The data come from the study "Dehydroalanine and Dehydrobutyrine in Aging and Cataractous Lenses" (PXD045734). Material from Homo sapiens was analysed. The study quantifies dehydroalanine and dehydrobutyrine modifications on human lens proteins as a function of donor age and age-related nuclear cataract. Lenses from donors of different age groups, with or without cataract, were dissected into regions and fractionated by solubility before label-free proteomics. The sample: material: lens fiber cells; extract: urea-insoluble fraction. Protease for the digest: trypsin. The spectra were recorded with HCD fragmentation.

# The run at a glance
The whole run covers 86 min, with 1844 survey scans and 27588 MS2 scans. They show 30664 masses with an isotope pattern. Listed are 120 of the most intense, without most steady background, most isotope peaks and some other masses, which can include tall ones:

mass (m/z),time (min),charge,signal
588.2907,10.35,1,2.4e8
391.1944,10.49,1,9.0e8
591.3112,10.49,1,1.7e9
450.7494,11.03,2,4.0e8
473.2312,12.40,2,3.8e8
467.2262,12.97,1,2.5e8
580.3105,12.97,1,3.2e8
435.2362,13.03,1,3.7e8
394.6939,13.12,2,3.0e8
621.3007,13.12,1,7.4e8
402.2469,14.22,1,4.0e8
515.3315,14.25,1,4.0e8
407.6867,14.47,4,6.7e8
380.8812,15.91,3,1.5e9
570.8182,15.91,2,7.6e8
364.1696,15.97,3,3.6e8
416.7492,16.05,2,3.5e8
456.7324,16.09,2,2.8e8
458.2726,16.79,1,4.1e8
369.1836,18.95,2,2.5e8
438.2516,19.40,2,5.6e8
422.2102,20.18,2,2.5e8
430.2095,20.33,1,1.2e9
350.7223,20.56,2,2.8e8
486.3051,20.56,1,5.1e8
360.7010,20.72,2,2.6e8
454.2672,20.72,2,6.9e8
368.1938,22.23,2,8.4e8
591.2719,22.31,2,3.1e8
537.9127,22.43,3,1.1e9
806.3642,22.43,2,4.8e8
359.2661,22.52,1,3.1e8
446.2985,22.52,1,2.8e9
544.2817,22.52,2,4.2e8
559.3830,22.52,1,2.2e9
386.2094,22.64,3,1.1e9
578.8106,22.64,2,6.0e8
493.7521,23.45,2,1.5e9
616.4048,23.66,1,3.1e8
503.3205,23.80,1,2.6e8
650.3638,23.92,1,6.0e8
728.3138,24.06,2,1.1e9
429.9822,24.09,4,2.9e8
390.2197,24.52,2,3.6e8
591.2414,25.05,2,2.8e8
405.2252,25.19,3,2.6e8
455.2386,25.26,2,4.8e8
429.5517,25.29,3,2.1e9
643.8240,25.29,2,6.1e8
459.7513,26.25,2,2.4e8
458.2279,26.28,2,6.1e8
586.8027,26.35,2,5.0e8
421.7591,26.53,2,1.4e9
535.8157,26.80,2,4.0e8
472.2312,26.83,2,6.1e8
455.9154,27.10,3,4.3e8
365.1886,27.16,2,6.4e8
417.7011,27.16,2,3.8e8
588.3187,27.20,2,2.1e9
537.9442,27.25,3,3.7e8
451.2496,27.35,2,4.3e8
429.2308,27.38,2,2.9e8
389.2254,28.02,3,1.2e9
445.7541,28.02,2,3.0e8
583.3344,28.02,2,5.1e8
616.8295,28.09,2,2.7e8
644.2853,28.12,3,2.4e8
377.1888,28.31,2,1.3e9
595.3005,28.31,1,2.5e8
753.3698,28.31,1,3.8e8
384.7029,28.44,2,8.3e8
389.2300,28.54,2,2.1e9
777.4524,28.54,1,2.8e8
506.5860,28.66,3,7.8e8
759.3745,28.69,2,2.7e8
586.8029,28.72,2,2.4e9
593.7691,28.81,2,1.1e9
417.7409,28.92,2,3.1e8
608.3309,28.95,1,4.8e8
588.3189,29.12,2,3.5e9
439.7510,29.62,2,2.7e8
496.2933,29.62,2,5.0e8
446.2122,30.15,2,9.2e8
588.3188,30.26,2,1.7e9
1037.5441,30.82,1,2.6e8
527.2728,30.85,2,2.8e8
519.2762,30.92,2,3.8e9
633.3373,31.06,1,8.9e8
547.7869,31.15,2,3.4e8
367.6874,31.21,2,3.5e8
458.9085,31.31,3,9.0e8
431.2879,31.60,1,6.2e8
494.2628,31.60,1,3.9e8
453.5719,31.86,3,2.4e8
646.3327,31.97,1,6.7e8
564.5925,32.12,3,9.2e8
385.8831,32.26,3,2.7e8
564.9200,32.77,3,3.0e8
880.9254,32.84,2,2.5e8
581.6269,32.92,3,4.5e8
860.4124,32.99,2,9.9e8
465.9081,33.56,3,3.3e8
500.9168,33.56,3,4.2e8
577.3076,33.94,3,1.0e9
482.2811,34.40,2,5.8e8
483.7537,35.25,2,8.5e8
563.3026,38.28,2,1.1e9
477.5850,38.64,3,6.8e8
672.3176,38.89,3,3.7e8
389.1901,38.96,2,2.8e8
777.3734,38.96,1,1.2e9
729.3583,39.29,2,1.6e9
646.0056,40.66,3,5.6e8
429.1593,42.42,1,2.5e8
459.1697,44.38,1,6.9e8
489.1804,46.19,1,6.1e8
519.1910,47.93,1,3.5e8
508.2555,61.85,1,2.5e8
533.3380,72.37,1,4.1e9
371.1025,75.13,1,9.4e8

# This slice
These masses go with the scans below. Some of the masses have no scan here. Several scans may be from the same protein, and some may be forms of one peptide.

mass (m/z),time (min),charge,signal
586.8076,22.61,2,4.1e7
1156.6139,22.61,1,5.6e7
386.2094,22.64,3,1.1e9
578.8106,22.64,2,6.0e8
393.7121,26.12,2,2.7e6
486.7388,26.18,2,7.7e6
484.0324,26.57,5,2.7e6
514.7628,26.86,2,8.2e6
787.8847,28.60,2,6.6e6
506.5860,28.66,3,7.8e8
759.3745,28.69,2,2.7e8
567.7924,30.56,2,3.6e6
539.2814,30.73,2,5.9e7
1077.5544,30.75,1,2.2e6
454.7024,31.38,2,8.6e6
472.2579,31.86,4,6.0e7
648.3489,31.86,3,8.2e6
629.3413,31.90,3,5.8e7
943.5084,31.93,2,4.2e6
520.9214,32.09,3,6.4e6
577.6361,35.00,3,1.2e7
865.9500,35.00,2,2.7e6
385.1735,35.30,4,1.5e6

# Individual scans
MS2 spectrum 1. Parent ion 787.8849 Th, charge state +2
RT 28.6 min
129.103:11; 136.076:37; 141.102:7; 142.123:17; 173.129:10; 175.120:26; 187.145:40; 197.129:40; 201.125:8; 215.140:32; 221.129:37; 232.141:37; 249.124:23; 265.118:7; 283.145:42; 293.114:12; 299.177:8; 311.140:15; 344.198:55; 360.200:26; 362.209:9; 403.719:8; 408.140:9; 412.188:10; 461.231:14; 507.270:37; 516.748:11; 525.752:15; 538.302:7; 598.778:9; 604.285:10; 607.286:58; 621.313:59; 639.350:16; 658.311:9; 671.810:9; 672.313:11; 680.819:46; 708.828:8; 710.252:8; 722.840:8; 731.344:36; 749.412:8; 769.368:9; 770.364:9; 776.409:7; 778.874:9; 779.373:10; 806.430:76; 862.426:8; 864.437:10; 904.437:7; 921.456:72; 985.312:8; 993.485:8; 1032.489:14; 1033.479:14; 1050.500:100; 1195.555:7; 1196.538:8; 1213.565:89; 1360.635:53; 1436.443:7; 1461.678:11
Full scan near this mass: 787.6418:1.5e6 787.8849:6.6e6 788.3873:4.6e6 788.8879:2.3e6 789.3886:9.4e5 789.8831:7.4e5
Peak labels:
ion	m/z
imm. Y	136.076
y_1	175.120
a_2	187.145
b_2-H2O	197.129
b_2	215.140
internal TF-CO	221.129
y_2	232.141
internal TF	249.124
internal YE-CO	265.118
internal FY-CO	283.145
internal YE	293.114
internal FY	311.140
b_3-H2O	344.198
y_3	360.200
b_3	362.209
y_6++	403.719
internal YED	408.140
internal TFY	412.188
y_7++	461.231
y_4	507.270
y_8-H2O++	516.748
y_8++	525.752
y_9-NH3++	598.778
y_5-NH3	604.285
y_9++	607.286
y_5	621.313
y_10-H2O++	671.810
b_10++	672.313
y_10++	680.819
y_11++	731.344
precursor-H2O++	778.874
precursor-NH3++	779.373
y_6	806.430
y_7-NH3	904.437
y_7	921.456
y_8-H2O	1032.489
y_8-NH3	1033.479
y_8	1050.500
y_9-H2O	1195.555
y_9-NH3	1196.538
y_9	1213.565
y_10	1360.635
y_11	1461.678
Best candidate: ITFYEDK(cam)NFQGR [0.75]
From: Gamma-crystallin S (CRYGS, P22914), if the peptide is right

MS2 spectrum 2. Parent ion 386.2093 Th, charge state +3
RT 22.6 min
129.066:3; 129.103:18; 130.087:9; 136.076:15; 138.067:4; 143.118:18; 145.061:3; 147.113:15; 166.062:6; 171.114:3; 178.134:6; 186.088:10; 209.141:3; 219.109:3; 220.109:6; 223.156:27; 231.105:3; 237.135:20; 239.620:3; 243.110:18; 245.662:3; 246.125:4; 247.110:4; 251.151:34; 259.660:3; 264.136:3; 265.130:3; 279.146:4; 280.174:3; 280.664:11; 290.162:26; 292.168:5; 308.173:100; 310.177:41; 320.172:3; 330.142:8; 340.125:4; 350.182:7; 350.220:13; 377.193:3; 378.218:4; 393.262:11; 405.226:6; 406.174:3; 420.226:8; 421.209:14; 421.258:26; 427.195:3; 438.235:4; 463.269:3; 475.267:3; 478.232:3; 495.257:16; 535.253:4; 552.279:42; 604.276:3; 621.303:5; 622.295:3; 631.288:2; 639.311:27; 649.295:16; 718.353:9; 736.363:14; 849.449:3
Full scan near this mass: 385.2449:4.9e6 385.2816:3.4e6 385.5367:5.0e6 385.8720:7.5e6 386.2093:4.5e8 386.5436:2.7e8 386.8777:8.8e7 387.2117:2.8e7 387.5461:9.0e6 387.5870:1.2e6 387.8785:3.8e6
Peak labels:
ion	m/z
y_1-H2O	129.103
y_1-NH3	130.087
imm. Y	136.076
a_2	143.118
internal SG	145.061
y_1	147.113
b_2	171.114
internal GQ	186.088
internal VH-CO	209.141
internal HL-CO	223.156
internal VH	237.135
y_4-NH3++	239.620
internal GGQ	243.110
internal HL	251.151
b_5++	259.660
b_3-H2O	290.162
y_2-H2O	292.168
b_3	308.173
y_2	310.177
internal SGGQ	330.142
internal VHL	350.220
a_4	393.262
internal GGQY	406.174
y_3-H2O	420.226
y_3-NH3	421.209
b_4	421.258
internal PSGGQ	427.195
y_3	438.235
y_4-NH3	478.232
y_4	495.257
y_5-NH3	535.253
y_5	552.279
y_6-H2O	621.303
y_6	639.311
y_7-H2O	718.353
y_7	736.363
y_8	849.449
Best candidate: AVHLPSGGQYK [0.99]
From: Gamma-crystallin S (CRYGS, P22914)

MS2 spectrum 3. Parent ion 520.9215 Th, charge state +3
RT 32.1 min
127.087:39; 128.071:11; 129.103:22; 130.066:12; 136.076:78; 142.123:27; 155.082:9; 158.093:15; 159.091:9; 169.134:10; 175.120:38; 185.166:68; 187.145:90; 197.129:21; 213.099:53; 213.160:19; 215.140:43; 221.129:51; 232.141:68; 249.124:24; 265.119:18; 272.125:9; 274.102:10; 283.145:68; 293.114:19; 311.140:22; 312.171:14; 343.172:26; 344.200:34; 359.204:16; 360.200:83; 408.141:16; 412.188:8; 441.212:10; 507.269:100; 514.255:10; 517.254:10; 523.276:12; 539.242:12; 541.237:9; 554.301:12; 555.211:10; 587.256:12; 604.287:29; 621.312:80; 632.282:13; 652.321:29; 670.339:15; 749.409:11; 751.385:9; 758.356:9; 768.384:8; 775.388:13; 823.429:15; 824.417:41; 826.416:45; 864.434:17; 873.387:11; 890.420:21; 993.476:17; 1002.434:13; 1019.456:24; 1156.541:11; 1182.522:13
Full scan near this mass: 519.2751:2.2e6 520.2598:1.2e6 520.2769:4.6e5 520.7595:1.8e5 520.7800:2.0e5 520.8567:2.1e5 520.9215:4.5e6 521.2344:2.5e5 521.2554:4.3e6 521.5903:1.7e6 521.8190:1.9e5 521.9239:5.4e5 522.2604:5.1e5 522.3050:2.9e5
Peak labels: none made
Best candidate: not identified

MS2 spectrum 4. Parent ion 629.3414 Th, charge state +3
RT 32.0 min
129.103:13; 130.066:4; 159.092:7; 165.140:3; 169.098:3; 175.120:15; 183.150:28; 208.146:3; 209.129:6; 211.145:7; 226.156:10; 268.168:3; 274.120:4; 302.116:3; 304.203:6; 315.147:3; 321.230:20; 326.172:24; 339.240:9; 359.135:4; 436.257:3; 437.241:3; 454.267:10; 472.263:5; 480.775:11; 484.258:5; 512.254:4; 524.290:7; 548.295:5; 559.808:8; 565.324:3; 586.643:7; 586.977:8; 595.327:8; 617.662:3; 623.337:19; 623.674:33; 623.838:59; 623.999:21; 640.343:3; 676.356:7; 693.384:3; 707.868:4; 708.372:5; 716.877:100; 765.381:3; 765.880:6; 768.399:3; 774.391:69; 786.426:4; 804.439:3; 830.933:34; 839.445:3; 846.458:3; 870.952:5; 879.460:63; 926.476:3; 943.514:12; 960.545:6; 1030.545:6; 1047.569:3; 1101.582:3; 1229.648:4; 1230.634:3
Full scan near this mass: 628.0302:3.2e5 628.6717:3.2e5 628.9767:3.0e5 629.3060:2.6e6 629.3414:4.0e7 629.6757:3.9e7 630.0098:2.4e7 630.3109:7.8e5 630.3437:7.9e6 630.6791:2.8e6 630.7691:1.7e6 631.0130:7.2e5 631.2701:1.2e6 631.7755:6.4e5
Peak labels:
ion	m/z
imm. W	159.092
internal PA	169.098
y_1	175.120
internal PI-CO	183.150
b_2-H2O	208.146
b_2-NH3	209.129
internal PI	211.145
b_2	226.156
internal PAV	268.168
internal DW-CO	274.120
internal DW	302.116
internal WGA	315.147
b_3-H2O	321.230
internal PID	326.172
b_3	339.240
internal DWG	359.135
b_4-H2O	436.257
b_4-NH3	437.241
b_4	454.267
y_8-NH3++	472.263
y_8++	480.775
internal PIDW	512.254
y_9++	524.290
y_4-NH3	548.295
y_10++	559.808
y_4	565.324
y_16+++	586.643
y_16+++ iso1	586.977
y_11++	595.327
precursor-H2O+++	623.337
precursor-H2O+++ iso1	623.674
y_12++	623.838
b_5	640.343
y_5-NH3	676.356
y_5	693.384
y_13-H2O++	707.868
y_13-H2O++ iso1	708.372
y_13++	716.877
y_14-H2O++	765.381
y_14-NH3++	765.880
b_7	768.399
y_14++	774.391
y_15++	830.933
b_8	839.445
y_7-NH3	846.458
y_16-NH3++	870.952
y_16++	879.460
b_9	926.476
y_8-NH3	943.514
y_8	960.545
y_9-NH3	1030.545
y_9	1047.569
y_10-NH3	1101.582
y_12-NH3	1229.648
Best candidate: KPIDWGAASPAVQSFRR [0.99]
From: Gamma-crystallin S (CRYGS, P22914)

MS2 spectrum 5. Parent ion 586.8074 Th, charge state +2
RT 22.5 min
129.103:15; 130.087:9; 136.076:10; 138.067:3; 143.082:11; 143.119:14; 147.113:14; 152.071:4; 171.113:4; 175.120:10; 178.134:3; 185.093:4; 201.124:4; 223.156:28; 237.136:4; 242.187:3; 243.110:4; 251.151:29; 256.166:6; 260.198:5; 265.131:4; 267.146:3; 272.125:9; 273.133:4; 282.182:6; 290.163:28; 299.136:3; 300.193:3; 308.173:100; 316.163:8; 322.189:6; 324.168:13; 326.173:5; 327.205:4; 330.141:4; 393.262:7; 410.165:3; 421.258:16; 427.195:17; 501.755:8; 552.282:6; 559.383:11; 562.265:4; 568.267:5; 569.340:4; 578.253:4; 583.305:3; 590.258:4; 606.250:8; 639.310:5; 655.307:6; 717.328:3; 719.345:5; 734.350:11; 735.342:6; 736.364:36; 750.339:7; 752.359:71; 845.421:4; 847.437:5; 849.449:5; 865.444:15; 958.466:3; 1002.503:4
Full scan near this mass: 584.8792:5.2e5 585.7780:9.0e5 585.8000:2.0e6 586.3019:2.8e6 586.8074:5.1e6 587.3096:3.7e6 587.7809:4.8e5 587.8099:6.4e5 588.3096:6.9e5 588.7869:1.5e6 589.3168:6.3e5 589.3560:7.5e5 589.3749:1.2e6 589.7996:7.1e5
Peak labels:
ion	m/z
y_1-H2O	129.103
y_1-NH3	130.087
imm. Y	136.076
a_2	143.119
y_1	147.113
b_2	171.113
internal HL-CO	223.156
internal VH	237.136
internal GGQ	243.110
internal HL	251.151
b_3-H2O	290.163
b_3	308.173
internal SGGQ	330.141
a_4	393.262
b_4	421.258
y_9++	501.755
y_5	552.282
internal P(ox)SGGQY	606.250
y_6	639.310
y_7-H2O	734.350
y_7	752.359
y_8-H2O	847.437
y_8	865.444
y_9	1002.503
Best candidate: AVHLP(ox)SGGQYK [0.50]
From: Gamma-crystallin S (CRYGS, P22914), if the peptide is right

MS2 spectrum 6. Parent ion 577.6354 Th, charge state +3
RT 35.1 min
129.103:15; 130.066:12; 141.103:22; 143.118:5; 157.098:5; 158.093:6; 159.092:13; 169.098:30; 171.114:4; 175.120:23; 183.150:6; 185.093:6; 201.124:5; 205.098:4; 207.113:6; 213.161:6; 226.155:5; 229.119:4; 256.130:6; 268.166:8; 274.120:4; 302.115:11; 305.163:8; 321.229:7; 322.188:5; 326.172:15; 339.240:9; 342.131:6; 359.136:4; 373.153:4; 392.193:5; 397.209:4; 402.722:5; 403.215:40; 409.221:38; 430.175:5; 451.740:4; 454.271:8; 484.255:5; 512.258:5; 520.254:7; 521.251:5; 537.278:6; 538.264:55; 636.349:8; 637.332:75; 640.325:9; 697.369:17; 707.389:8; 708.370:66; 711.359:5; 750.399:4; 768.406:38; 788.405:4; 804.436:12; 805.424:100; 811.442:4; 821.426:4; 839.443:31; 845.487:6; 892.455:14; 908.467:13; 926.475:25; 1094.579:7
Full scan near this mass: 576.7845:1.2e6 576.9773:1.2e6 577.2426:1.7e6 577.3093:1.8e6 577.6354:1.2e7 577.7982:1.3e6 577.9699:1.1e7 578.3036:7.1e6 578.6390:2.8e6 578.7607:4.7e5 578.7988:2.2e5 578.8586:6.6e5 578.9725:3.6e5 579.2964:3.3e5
Relative to scan 4, the neutral mass is about 155.12 Da lighter. The peaks in common include scan 4's b_2, b_3, b_4, b_7, b_8, b_9 and y_1. Moved by the same mass, divided by the ion's charge: scan 4's y_5 to 538.264 (y_4 here), y_8 to 805.424 (y_7 here), y_8++ to 403.215 (y_7++ here), y_9 to 892.455 (y_8 here).
Peak labels:
ion	m/z
internal PA-CO	141.103
internal AV-CO	143.118
internal SP-CO	157.098
y_1-NH3	158.093
imm. W	159.092
internal PA	169.098
internal AV	171.114
y_1	175.120
internal SP	185.093
internal ID-CO	201.124
b_2	226.155
internal ID	229.119
internal ASP	256.130
internal PAV	268.166
internal DW-CO	274.120
internal DW	302.115
y_2-NH3	305.163
b_3-H2O	321.229
y_2	322.188
internal PID	326.172
b_3	339.240
internal DWG	359.136
y_3-NH3	392.193
internal PAVQ(deam)	397.209
y_7++	403.215
y_3	409.221
internal DWGA	430.175
b_4	454.271
y_4-H2O	520.254
y_11-H2O++	537.278
y_4	538.264
y_5	637.332
b_6	697.369
y_6	708.370
b_7-H2O	750.399
b_7	768.406
y_7	805.424
b_8-H2O	821.426
b_8	839.443
y_8	892.455
b_9-H2O	908.467
b_9	926.475
Best candidate: KPIDWGAASPAVQ(deam)SFR [0.99]
From: Gamma-crystallin S (CRYGS, P22914)

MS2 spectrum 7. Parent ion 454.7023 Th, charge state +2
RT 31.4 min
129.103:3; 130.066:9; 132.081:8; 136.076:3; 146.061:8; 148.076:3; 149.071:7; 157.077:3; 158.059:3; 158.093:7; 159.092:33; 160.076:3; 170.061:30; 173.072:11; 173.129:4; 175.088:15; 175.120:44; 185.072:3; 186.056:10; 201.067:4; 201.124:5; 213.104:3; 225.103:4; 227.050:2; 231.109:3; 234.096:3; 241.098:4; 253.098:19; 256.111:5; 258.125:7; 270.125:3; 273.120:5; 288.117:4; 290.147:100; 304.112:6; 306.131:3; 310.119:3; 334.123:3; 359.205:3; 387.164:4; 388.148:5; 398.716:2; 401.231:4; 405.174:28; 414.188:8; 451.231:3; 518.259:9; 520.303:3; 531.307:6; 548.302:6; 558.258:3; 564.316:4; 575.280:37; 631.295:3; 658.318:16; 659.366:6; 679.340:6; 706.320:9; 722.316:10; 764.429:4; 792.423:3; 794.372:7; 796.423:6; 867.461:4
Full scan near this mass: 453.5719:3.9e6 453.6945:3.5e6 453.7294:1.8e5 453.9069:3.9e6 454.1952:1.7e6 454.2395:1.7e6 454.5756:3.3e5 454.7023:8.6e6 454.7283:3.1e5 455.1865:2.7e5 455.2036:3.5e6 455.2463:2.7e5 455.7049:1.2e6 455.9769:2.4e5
Peak labels:
ion	m/z
y_1-NH3	158.093
imm. W	159.092
y_1	175.120
b_2-CH4SO	270.125
y_2-NH3	273.120
y_2	290.147
a_2	306.131
b_2	334.123
y_3-H2O	387.164
y_3-NH3	388.148
y_3	405.174
y_4	518.259
y_5-NH3	558.258
y_5	575.280
y_6-CH4SO	658.318
y_6	722.316
Best candidate: WM(ox)GLN(deam)DR [0.60]; alternatively W(ox)MGLN(deam)DR [0.40]
The fragments leave the site open.
From: Gamma-crystallin S (CRYGS, P22914)

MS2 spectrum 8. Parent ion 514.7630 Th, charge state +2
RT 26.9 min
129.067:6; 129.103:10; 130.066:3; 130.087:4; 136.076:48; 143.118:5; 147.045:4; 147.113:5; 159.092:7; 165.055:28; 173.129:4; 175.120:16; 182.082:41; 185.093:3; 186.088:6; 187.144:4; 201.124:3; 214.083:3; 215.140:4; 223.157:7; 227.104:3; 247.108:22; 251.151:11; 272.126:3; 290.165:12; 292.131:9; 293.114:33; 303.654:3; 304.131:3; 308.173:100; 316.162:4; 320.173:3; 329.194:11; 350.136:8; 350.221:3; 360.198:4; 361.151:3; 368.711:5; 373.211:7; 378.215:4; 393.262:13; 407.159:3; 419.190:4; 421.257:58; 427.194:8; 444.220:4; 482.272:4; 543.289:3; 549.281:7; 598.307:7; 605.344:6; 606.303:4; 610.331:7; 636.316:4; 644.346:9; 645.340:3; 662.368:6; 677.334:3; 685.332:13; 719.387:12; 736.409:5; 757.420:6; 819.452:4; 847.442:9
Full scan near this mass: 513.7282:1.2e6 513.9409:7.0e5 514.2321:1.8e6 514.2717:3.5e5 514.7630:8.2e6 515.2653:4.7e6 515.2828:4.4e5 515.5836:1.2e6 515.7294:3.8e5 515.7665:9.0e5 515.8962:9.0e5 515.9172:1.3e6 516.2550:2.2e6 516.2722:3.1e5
Relative to scan 2, this peptide measures about 128.09 Da lighter. Recurring here: scan 2's b_3 and b_4. Shifted by that mass: scan 2's y_2 to 182.082 (y_1 here).
Peak labels:
ion	m/z
imm. Y	136.076
a_2	143.118
y_1	182.082
internal PS	185.093
internal GQ	186.088
internal HL-CO	223.157
internal HL	251.151
b_3-H2O	290.165
y_2-H2O	292.131
y_2-NH3	293.114
b_3	308.173
y_3-NH3	350.136
internal VHL	350.221
b_8++	360.198
a_4	393.262
y_4-NH3	407.159
b_4	421.257
internal PSGGQ	427.194
b_6	605.344
b_7	662.368
b_8	719.387
a_9	819.452
b_9	847.442
Best candidate: AVHLPSGGQY [0.99]
From: Gamma-crystallin S (CRYGS, P22914)

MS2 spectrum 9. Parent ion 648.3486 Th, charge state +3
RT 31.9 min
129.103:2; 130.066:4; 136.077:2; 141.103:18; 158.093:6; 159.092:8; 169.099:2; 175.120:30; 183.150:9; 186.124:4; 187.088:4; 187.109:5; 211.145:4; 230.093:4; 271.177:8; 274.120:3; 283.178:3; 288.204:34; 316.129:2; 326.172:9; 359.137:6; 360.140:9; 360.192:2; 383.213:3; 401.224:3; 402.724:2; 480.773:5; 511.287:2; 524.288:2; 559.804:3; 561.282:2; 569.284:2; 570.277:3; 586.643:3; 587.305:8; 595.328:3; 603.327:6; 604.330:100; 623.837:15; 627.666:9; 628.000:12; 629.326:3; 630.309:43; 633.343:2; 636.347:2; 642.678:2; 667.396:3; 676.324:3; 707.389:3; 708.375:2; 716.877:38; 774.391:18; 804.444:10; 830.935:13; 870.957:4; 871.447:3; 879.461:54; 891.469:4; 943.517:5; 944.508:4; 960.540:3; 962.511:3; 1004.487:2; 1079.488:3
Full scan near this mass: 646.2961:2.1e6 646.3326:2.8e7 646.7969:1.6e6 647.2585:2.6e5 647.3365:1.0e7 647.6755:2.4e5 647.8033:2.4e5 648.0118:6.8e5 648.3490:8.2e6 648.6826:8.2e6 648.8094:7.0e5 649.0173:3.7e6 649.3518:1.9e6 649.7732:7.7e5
Compared with scan 4, this peptide measures about 57.02 Da heavier. The peaks in common include scan 4's y_10++, y_11++, y_12++, y_13++, y_14++, y_15++, y_16++ and y_16+++. Shifted by that mass: that scan's b_2 to 283.178, b_4 to 511.287.
Peak labels:
ion	m/z
y_1-NH3	158.093
imm. W	159.092
y_1	175.120
b_1	186.124
b_2	283.178
internal PID	326.172
internal DWG	359.137
y_8++	480.773
b_4	511.287
y_9++	524.288
y_10++	559.804
y_16+++	586.643
y_11++	595.328
y_12++	623.837
precursor-NH3+++	642.678
y_13++	716.877
y_14++	774.391
y_15++	830.935
y_16++	879.461
y_8-NH3	943.517
y_8	960.540
Best candidate: (cam)-KPIDWGAASPAVQSFRR [0.50]; alternatively K(cam)PIDWGAASPAVQSFRR [0.40]
The fragments leave the site open.
From: Gamma-crystallin S (CRYGS, P22914)

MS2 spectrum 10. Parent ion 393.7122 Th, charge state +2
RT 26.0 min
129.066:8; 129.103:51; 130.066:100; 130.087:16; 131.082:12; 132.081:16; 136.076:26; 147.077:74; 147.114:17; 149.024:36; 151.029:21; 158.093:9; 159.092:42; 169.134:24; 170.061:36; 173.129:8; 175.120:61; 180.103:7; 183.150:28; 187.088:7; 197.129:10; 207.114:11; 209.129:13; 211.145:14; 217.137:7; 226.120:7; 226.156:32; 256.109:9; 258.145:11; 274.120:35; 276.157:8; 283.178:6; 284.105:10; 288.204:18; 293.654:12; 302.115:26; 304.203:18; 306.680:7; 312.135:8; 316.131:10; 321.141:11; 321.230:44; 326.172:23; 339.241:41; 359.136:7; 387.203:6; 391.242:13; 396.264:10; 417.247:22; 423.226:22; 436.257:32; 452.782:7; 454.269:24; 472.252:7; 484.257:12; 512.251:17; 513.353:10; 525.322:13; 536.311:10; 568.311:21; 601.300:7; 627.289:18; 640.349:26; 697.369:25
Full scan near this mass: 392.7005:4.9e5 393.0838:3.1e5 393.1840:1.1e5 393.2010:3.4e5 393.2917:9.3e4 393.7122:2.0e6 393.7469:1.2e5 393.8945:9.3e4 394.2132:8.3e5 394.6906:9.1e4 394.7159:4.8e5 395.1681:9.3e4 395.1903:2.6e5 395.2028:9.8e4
Relative to scan 4, the neutral mass is about 1099.59 Da lighter. Recurring here: that scan's b_2, b_3, b_4 and b_5.
Peak labels:
ion	m/z
y_2-H2O	129.066
y_2	147.077
imm. W	159.092
b_2-NH3	209.129
b_2	226.156
b_3-H2O	321.230
internal PID	326.172
b_3	339.241
internal DWG	359.136
b_4-H2O	436.257
b_4	454.269
internal PIDW	512.251
b_5	640.349
b_6	697.369
Best candidate: KPIDWGA [0.95]
From: Gamma-crystallin S (CRYGS, P22914)

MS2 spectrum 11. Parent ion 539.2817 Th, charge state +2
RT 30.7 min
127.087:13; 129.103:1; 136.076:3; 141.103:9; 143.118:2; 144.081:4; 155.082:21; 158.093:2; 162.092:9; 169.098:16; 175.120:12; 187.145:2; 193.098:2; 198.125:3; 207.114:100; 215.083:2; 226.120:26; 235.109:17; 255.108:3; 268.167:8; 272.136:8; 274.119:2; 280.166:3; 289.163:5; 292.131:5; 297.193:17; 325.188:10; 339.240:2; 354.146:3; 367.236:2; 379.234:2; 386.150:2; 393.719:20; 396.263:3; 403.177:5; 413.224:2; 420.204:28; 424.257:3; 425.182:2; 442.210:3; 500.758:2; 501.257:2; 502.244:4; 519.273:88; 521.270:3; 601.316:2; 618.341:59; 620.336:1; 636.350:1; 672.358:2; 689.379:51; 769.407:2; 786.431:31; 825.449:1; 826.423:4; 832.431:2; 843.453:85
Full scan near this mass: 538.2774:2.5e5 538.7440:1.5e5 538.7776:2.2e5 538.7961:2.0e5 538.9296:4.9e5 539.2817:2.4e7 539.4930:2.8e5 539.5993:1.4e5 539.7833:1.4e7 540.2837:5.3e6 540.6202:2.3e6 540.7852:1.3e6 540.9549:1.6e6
Peak labels:
ion	m/z
internal GP-CO	127.087
internal PA-CO	141.103
internal GP	155.082
y_1-NH3	158.093
internal PA	169.098
y_1	175.120
a_2	207.114
internal GPA	226.120
b_2	235.109
internal PAV	268.167
y_2-NH3	272.136
b_3-H2O	274.119
y_2	289.163
b_3	292.131
internal GPAV	325.188
internal PAVV	367.236
y_7++	393.719
y_3-NH3	403.177
y_3	420.204
b_5-H2O	442.210
y_4-NH3	502.244
y_4	519.273
y_5-NH3	601.316
y_5	618.341
y_6-NH3	672.358
y_6	689.379
y_7-NH3	769.407
y_7	786.431
y_8-NH3	826.423
y_8	843.453
Best candidate: SFGPAVVMNR [0.99]
From: Aquaporin-5 (AQP5, P55064)

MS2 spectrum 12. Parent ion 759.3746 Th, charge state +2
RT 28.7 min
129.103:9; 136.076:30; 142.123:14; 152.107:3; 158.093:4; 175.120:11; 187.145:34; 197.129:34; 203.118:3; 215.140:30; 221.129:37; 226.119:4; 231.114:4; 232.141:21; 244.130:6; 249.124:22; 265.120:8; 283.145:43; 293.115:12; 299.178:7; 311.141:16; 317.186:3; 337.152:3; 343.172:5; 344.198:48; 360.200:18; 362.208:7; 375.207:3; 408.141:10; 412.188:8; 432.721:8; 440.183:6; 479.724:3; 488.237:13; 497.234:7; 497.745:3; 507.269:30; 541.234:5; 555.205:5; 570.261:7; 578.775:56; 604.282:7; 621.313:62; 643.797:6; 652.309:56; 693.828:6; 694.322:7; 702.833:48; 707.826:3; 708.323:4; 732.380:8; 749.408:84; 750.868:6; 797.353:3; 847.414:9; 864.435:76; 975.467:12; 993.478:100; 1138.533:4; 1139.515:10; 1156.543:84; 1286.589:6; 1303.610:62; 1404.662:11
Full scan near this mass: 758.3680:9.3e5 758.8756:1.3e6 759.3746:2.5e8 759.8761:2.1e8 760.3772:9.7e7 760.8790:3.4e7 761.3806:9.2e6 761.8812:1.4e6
Peak labels:
ion	m/z
imm. Y	136.076
y_1-NH3	158.093
y_1	175.120
a_2	187.145
b_2-H2O	197.129
b_2	215.140
internal TF-CO	221.129
internal TF-H2O	231.114
y_2	232.141
internal DK	244.130
internal TF	249.124
internal YE-CO	265.120
internal FY-CO	283.145
internal YE	293.115
internal FY	311.141
y_3-NH3	343.172
b_3-H2O	344.198
y_3	360.200
b_3	362.208
y_6++	375.207
internal YED	408.141
internal TFY	412.188
y_7++	432.721
internal FYE	440.183
y_8-H2O++	488.237
y_4	507.269
internal TFYE	541.234
y_9-NH3++	570.261
y_9++	578.775
y_5-NH3	604.282
y_5	621.313
y_10++	652.309
y_11-H2O++	693.828
y_11-NH3++	694.322
y_11++	702.833
y_6-NH3	732.380
y_6	749.408
precursor-NH3++	750.868
y_7-NH3	847.414
y_7	864.435
y_8-H2O	975.467
y_8	993.478
y_9-H2O	1138.533
y_9-NH3	1139.515
y_9	1156.543
y_10	1303.610
y_11	1404.662
Best candidate: ITFYEDKNFQGR [0.99]
From: Gamma-crystallin S (CRYGS, P22914)

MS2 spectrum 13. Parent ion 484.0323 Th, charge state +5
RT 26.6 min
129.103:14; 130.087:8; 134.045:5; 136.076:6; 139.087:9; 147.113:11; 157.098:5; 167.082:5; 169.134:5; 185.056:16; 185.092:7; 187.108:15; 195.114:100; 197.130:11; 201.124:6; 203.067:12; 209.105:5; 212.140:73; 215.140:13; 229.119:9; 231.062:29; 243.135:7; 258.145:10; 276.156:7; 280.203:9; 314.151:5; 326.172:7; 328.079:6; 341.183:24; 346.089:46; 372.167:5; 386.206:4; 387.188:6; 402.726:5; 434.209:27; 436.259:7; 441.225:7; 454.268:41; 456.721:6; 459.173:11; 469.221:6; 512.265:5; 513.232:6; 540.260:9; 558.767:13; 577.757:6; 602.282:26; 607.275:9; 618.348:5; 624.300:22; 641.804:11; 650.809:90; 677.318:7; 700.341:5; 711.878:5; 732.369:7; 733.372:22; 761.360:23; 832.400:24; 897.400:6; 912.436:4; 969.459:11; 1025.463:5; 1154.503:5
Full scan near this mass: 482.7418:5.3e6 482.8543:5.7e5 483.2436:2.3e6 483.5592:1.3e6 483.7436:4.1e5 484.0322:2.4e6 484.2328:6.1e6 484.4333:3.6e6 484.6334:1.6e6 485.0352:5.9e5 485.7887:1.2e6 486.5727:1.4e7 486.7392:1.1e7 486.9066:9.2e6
Peak labels:
ion	m/z
y_1-H2O	129.103
y_1-NH3	130.087
imm. Y	136.076
y_1	147.113
y_2-H2O	258.145
y_2	276.156
internal DDD	346.089
internal SFH	372.167
y_3-H2O	386.206
y_3-NH3	387.188
y_11+++	434.209
internal IDDD	459.173
internal PSFH	469.221
internal PSFHA	540.260
b_9++	558.767
y_10++	602.282
y_5-NH3	607.275
y_5	624.300
b_11-H2O++	641.804
b_11++	650.809
internal PSFHAH	677.318
y_12++	700.341
y_6	761.360
y_7	832.400
y_8	969.459
Best candidate: (cam)-KMEIIDDDVPSFHAHGYQEK [0.30]; alternatively KMEIIDD(cam)DVPSFHAHGYQEK [0.10]; alternatively KMEIIDDD(cam)VPSFHAHGYQEK [0.10]; alternatively KMEIID(cam)DDVPSFHAHGYQEK [0.10]
The fragments leave the site open.
From: Beta-crystallin B2 (CRYBB2, P43320), if the peptide is right

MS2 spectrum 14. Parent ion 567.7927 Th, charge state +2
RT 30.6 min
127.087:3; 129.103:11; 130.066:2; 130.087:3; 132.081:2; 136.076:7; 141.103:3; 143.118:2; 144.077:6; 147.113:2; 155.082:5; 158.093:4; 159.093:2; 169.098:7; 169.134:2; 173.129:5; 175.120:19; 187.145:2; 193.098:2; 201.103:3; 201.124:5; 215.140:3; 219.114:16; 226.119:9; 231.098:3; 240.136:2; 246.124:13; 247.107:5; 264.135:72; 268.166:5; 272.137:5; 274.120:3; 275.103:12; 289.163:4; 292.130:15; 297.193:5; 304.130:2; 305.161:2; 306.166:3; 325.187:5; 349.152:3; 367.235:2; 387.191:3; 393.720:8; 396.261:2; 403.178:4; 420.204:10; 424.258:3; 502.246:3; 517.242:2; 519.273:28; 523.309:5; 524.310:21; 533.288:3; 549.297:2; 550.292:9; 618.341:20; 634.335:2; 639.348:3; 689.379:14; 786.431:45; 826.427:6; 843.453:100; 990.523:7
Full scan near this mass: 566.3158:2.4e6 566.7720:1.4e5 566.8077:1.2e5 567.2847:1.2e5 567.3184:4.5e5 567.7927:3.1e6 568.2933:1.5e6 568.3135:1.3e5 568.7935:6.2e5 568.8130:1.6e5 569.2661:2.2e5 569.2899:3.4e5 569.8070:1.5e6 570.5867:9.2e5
Compared with scan 11, this peptide measures about 57.02 Da heavier. Recurring here: that scan's y_2, y_3, y_4, y_5, y_6, y_7, y_7++ and y_8. Shifted by that mass: scan 11's b_2 to 292.130, b_3 to 349.152.
Peak labels:
ion	m/z
internal GP-CO	127.087
internal PA-CO	141.103
internal GP	155.082
y_1-NH3	158.093
internal PA	169.098
y_1	175.120
internal GPA	226.119
a_2	264.135
internal PAV	268.166
y_2-NH3	272.137
b_2-H2O	274.120
y_2	289.163
b_2	292.130
internal GPAV	325.187
b_3	349.152
internal PAVV	367.235
y_7++	393.720
y_3-NH3	403.178
y_3	420.204
y_4-NH3	502.246
b_5	517.242
y_4	519.273
y_5	618.341
y_6	689.379
y_7	786.431
y_8-NH3	826.427
y_8	843.453
y_9	990.523
Best candidate: (cam)-SFGPAVVMNR [0.80]
From: Aquaporin-5 (AQP5, P55064), if the peptide is right

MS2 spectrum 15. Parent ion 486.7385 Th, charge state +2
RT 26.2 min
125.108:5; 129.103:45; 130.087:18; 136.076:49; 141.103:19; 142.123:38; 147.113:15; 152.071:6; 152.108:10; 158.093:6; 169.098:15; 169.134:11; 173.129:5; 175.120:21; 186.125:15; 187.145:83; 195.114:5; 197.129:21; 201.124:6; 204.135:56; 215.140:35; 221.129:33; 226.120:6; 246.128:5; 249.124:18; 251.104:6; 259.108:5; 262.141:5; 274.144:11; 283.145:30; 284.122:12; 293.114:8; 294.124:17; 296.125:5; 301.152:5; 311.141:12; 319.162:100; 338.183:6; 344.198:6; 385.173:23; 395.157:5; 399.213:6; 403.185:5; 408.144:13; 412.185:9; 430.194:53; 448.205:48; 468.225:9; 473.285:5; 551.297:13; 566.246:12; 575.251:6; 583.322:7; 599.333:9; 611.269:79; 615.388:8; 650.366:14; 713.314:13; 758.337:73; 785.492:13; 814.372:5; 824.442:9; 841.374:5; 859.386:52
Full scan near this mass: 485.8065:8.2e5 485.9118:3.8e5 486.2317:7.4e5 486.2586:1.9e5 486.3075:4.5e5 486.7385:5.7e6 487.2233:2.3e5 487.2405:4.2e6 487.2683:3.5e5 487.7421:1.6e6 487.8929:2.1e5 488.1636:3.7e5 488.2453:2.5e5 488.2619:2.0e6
Relative to scan 12, this peptide measures about 545.27 Da lighter. The peaks in common include scan 12's b_2. Moved by the same mass: scan 12's y_7 to 319.162 (y_2 here), y_8 to 448.205 (y_3 here), y_9 to 611.269 (y_4 here), y_10 to 758.337 (y_5 here), y_11 to 859.386 (y_6 here).
Peak labels:
ion	m/z
y_1-H2O	129.103
y_1-NH3	130.087
imm. Y	136.076
y_1	147.113
a_2	187.145
b_2-H2O	197.129
b_2	215.140
internal TF-CO	221.129
internal TF	249.124
internal FY-CO	283.145
internal YE	293.114
y_2-H2O	301.152
internal FY	311.141
y_2	319.162
b_3-H2O	344.198
internal TFY	412.185
y_6++	430.194
y_3	448.205
y_4	611.269
y_5	758.337
y_6-H2O	841.374
y_6	859.386
Best candidate: ITFYED(cam)K [0.70]
From: Gamma-crystallin S (CRYGS, P22914), if the peptide is right

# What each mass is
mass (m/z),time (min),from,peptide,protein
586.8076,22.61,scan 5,AVHLP(ox)SGGQYK (only a guess),"CRYGS, if the peptide is right"
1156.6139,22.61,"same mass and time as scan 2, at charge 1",AVHLPSGGQYK,CRYGS
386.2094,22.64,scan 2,AVHLPSGGQYK,CRYGS
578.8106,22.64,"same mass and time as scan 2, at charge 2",AVHLPSGGQYK,CRYGS
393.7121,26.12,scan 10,KPIDWGA,CRYGS
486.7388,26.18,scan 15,ITFYED(cam)K (uncertain),"CRYGS, if the peptide is right"
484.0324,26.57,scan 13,(cam)-KMEIIDDDVPSFHAHGYQEK (only a guess),"CRYBB2, if the peptide is right"
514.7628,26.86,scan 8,AVHLPSGGQY,CRYGS
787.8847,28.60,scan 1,ITFYEDK(cam)NFQGR (uncertain),"CRYGS, if the peptide is right"
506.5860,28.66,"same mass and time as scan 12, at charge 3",ITFYEDKNFQGR,CRYGS
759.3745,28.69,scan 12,ITFYEDKNFQGR,CRYGS
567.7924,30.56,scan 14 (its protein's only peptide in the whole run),(cam)-SFGPAVVMNR (uncertain),"AQP5, if the peptide is right (rests on one peptide)"
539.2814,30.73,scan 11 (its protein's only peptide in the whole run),SFGPAVVMNR,AQP5 (rests on one peptide)
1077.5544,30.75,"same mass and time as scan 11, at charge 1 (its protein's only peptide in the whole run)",SFGPAVVMNR,AQP5 (rests on one peptide)
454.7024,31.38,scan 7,WM(ox)GLN(deam)DR (site uncertain),CRYGS
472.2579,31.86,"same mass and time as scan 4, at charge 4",KPIDWGAASPAVQSFRR,CRYGS
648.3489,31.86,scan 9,(cam)-KPIDWGAASPAVQSFRR (site uncertain),CRYGS
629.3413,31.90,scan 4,KPIDWGAASPAVQSFRR,CRYGS
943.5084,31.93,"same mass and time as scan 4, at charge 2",KPIDWGAASPAVQSFRR,CRYGS
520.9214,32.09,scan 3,not assigned,-
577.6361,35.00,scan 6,KPIDWGAASPAVQ(deam)SFR,CRYGS
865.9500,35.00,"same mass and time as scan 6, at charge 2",KPIDWGAASPAVQ(deam)SFR,CRYGS
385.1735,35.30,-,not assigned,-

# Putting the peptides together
- Scans 2, 4, 6, 7, 8, 9, 10 and 12: 7 peptides of Gamma-crystallin S (CRYGS, P22914). These scans cover residues 8-19, 73-79, 85-95 and 159-175 of its 178 residues. Scans 1, 5 and 15 may belong here too.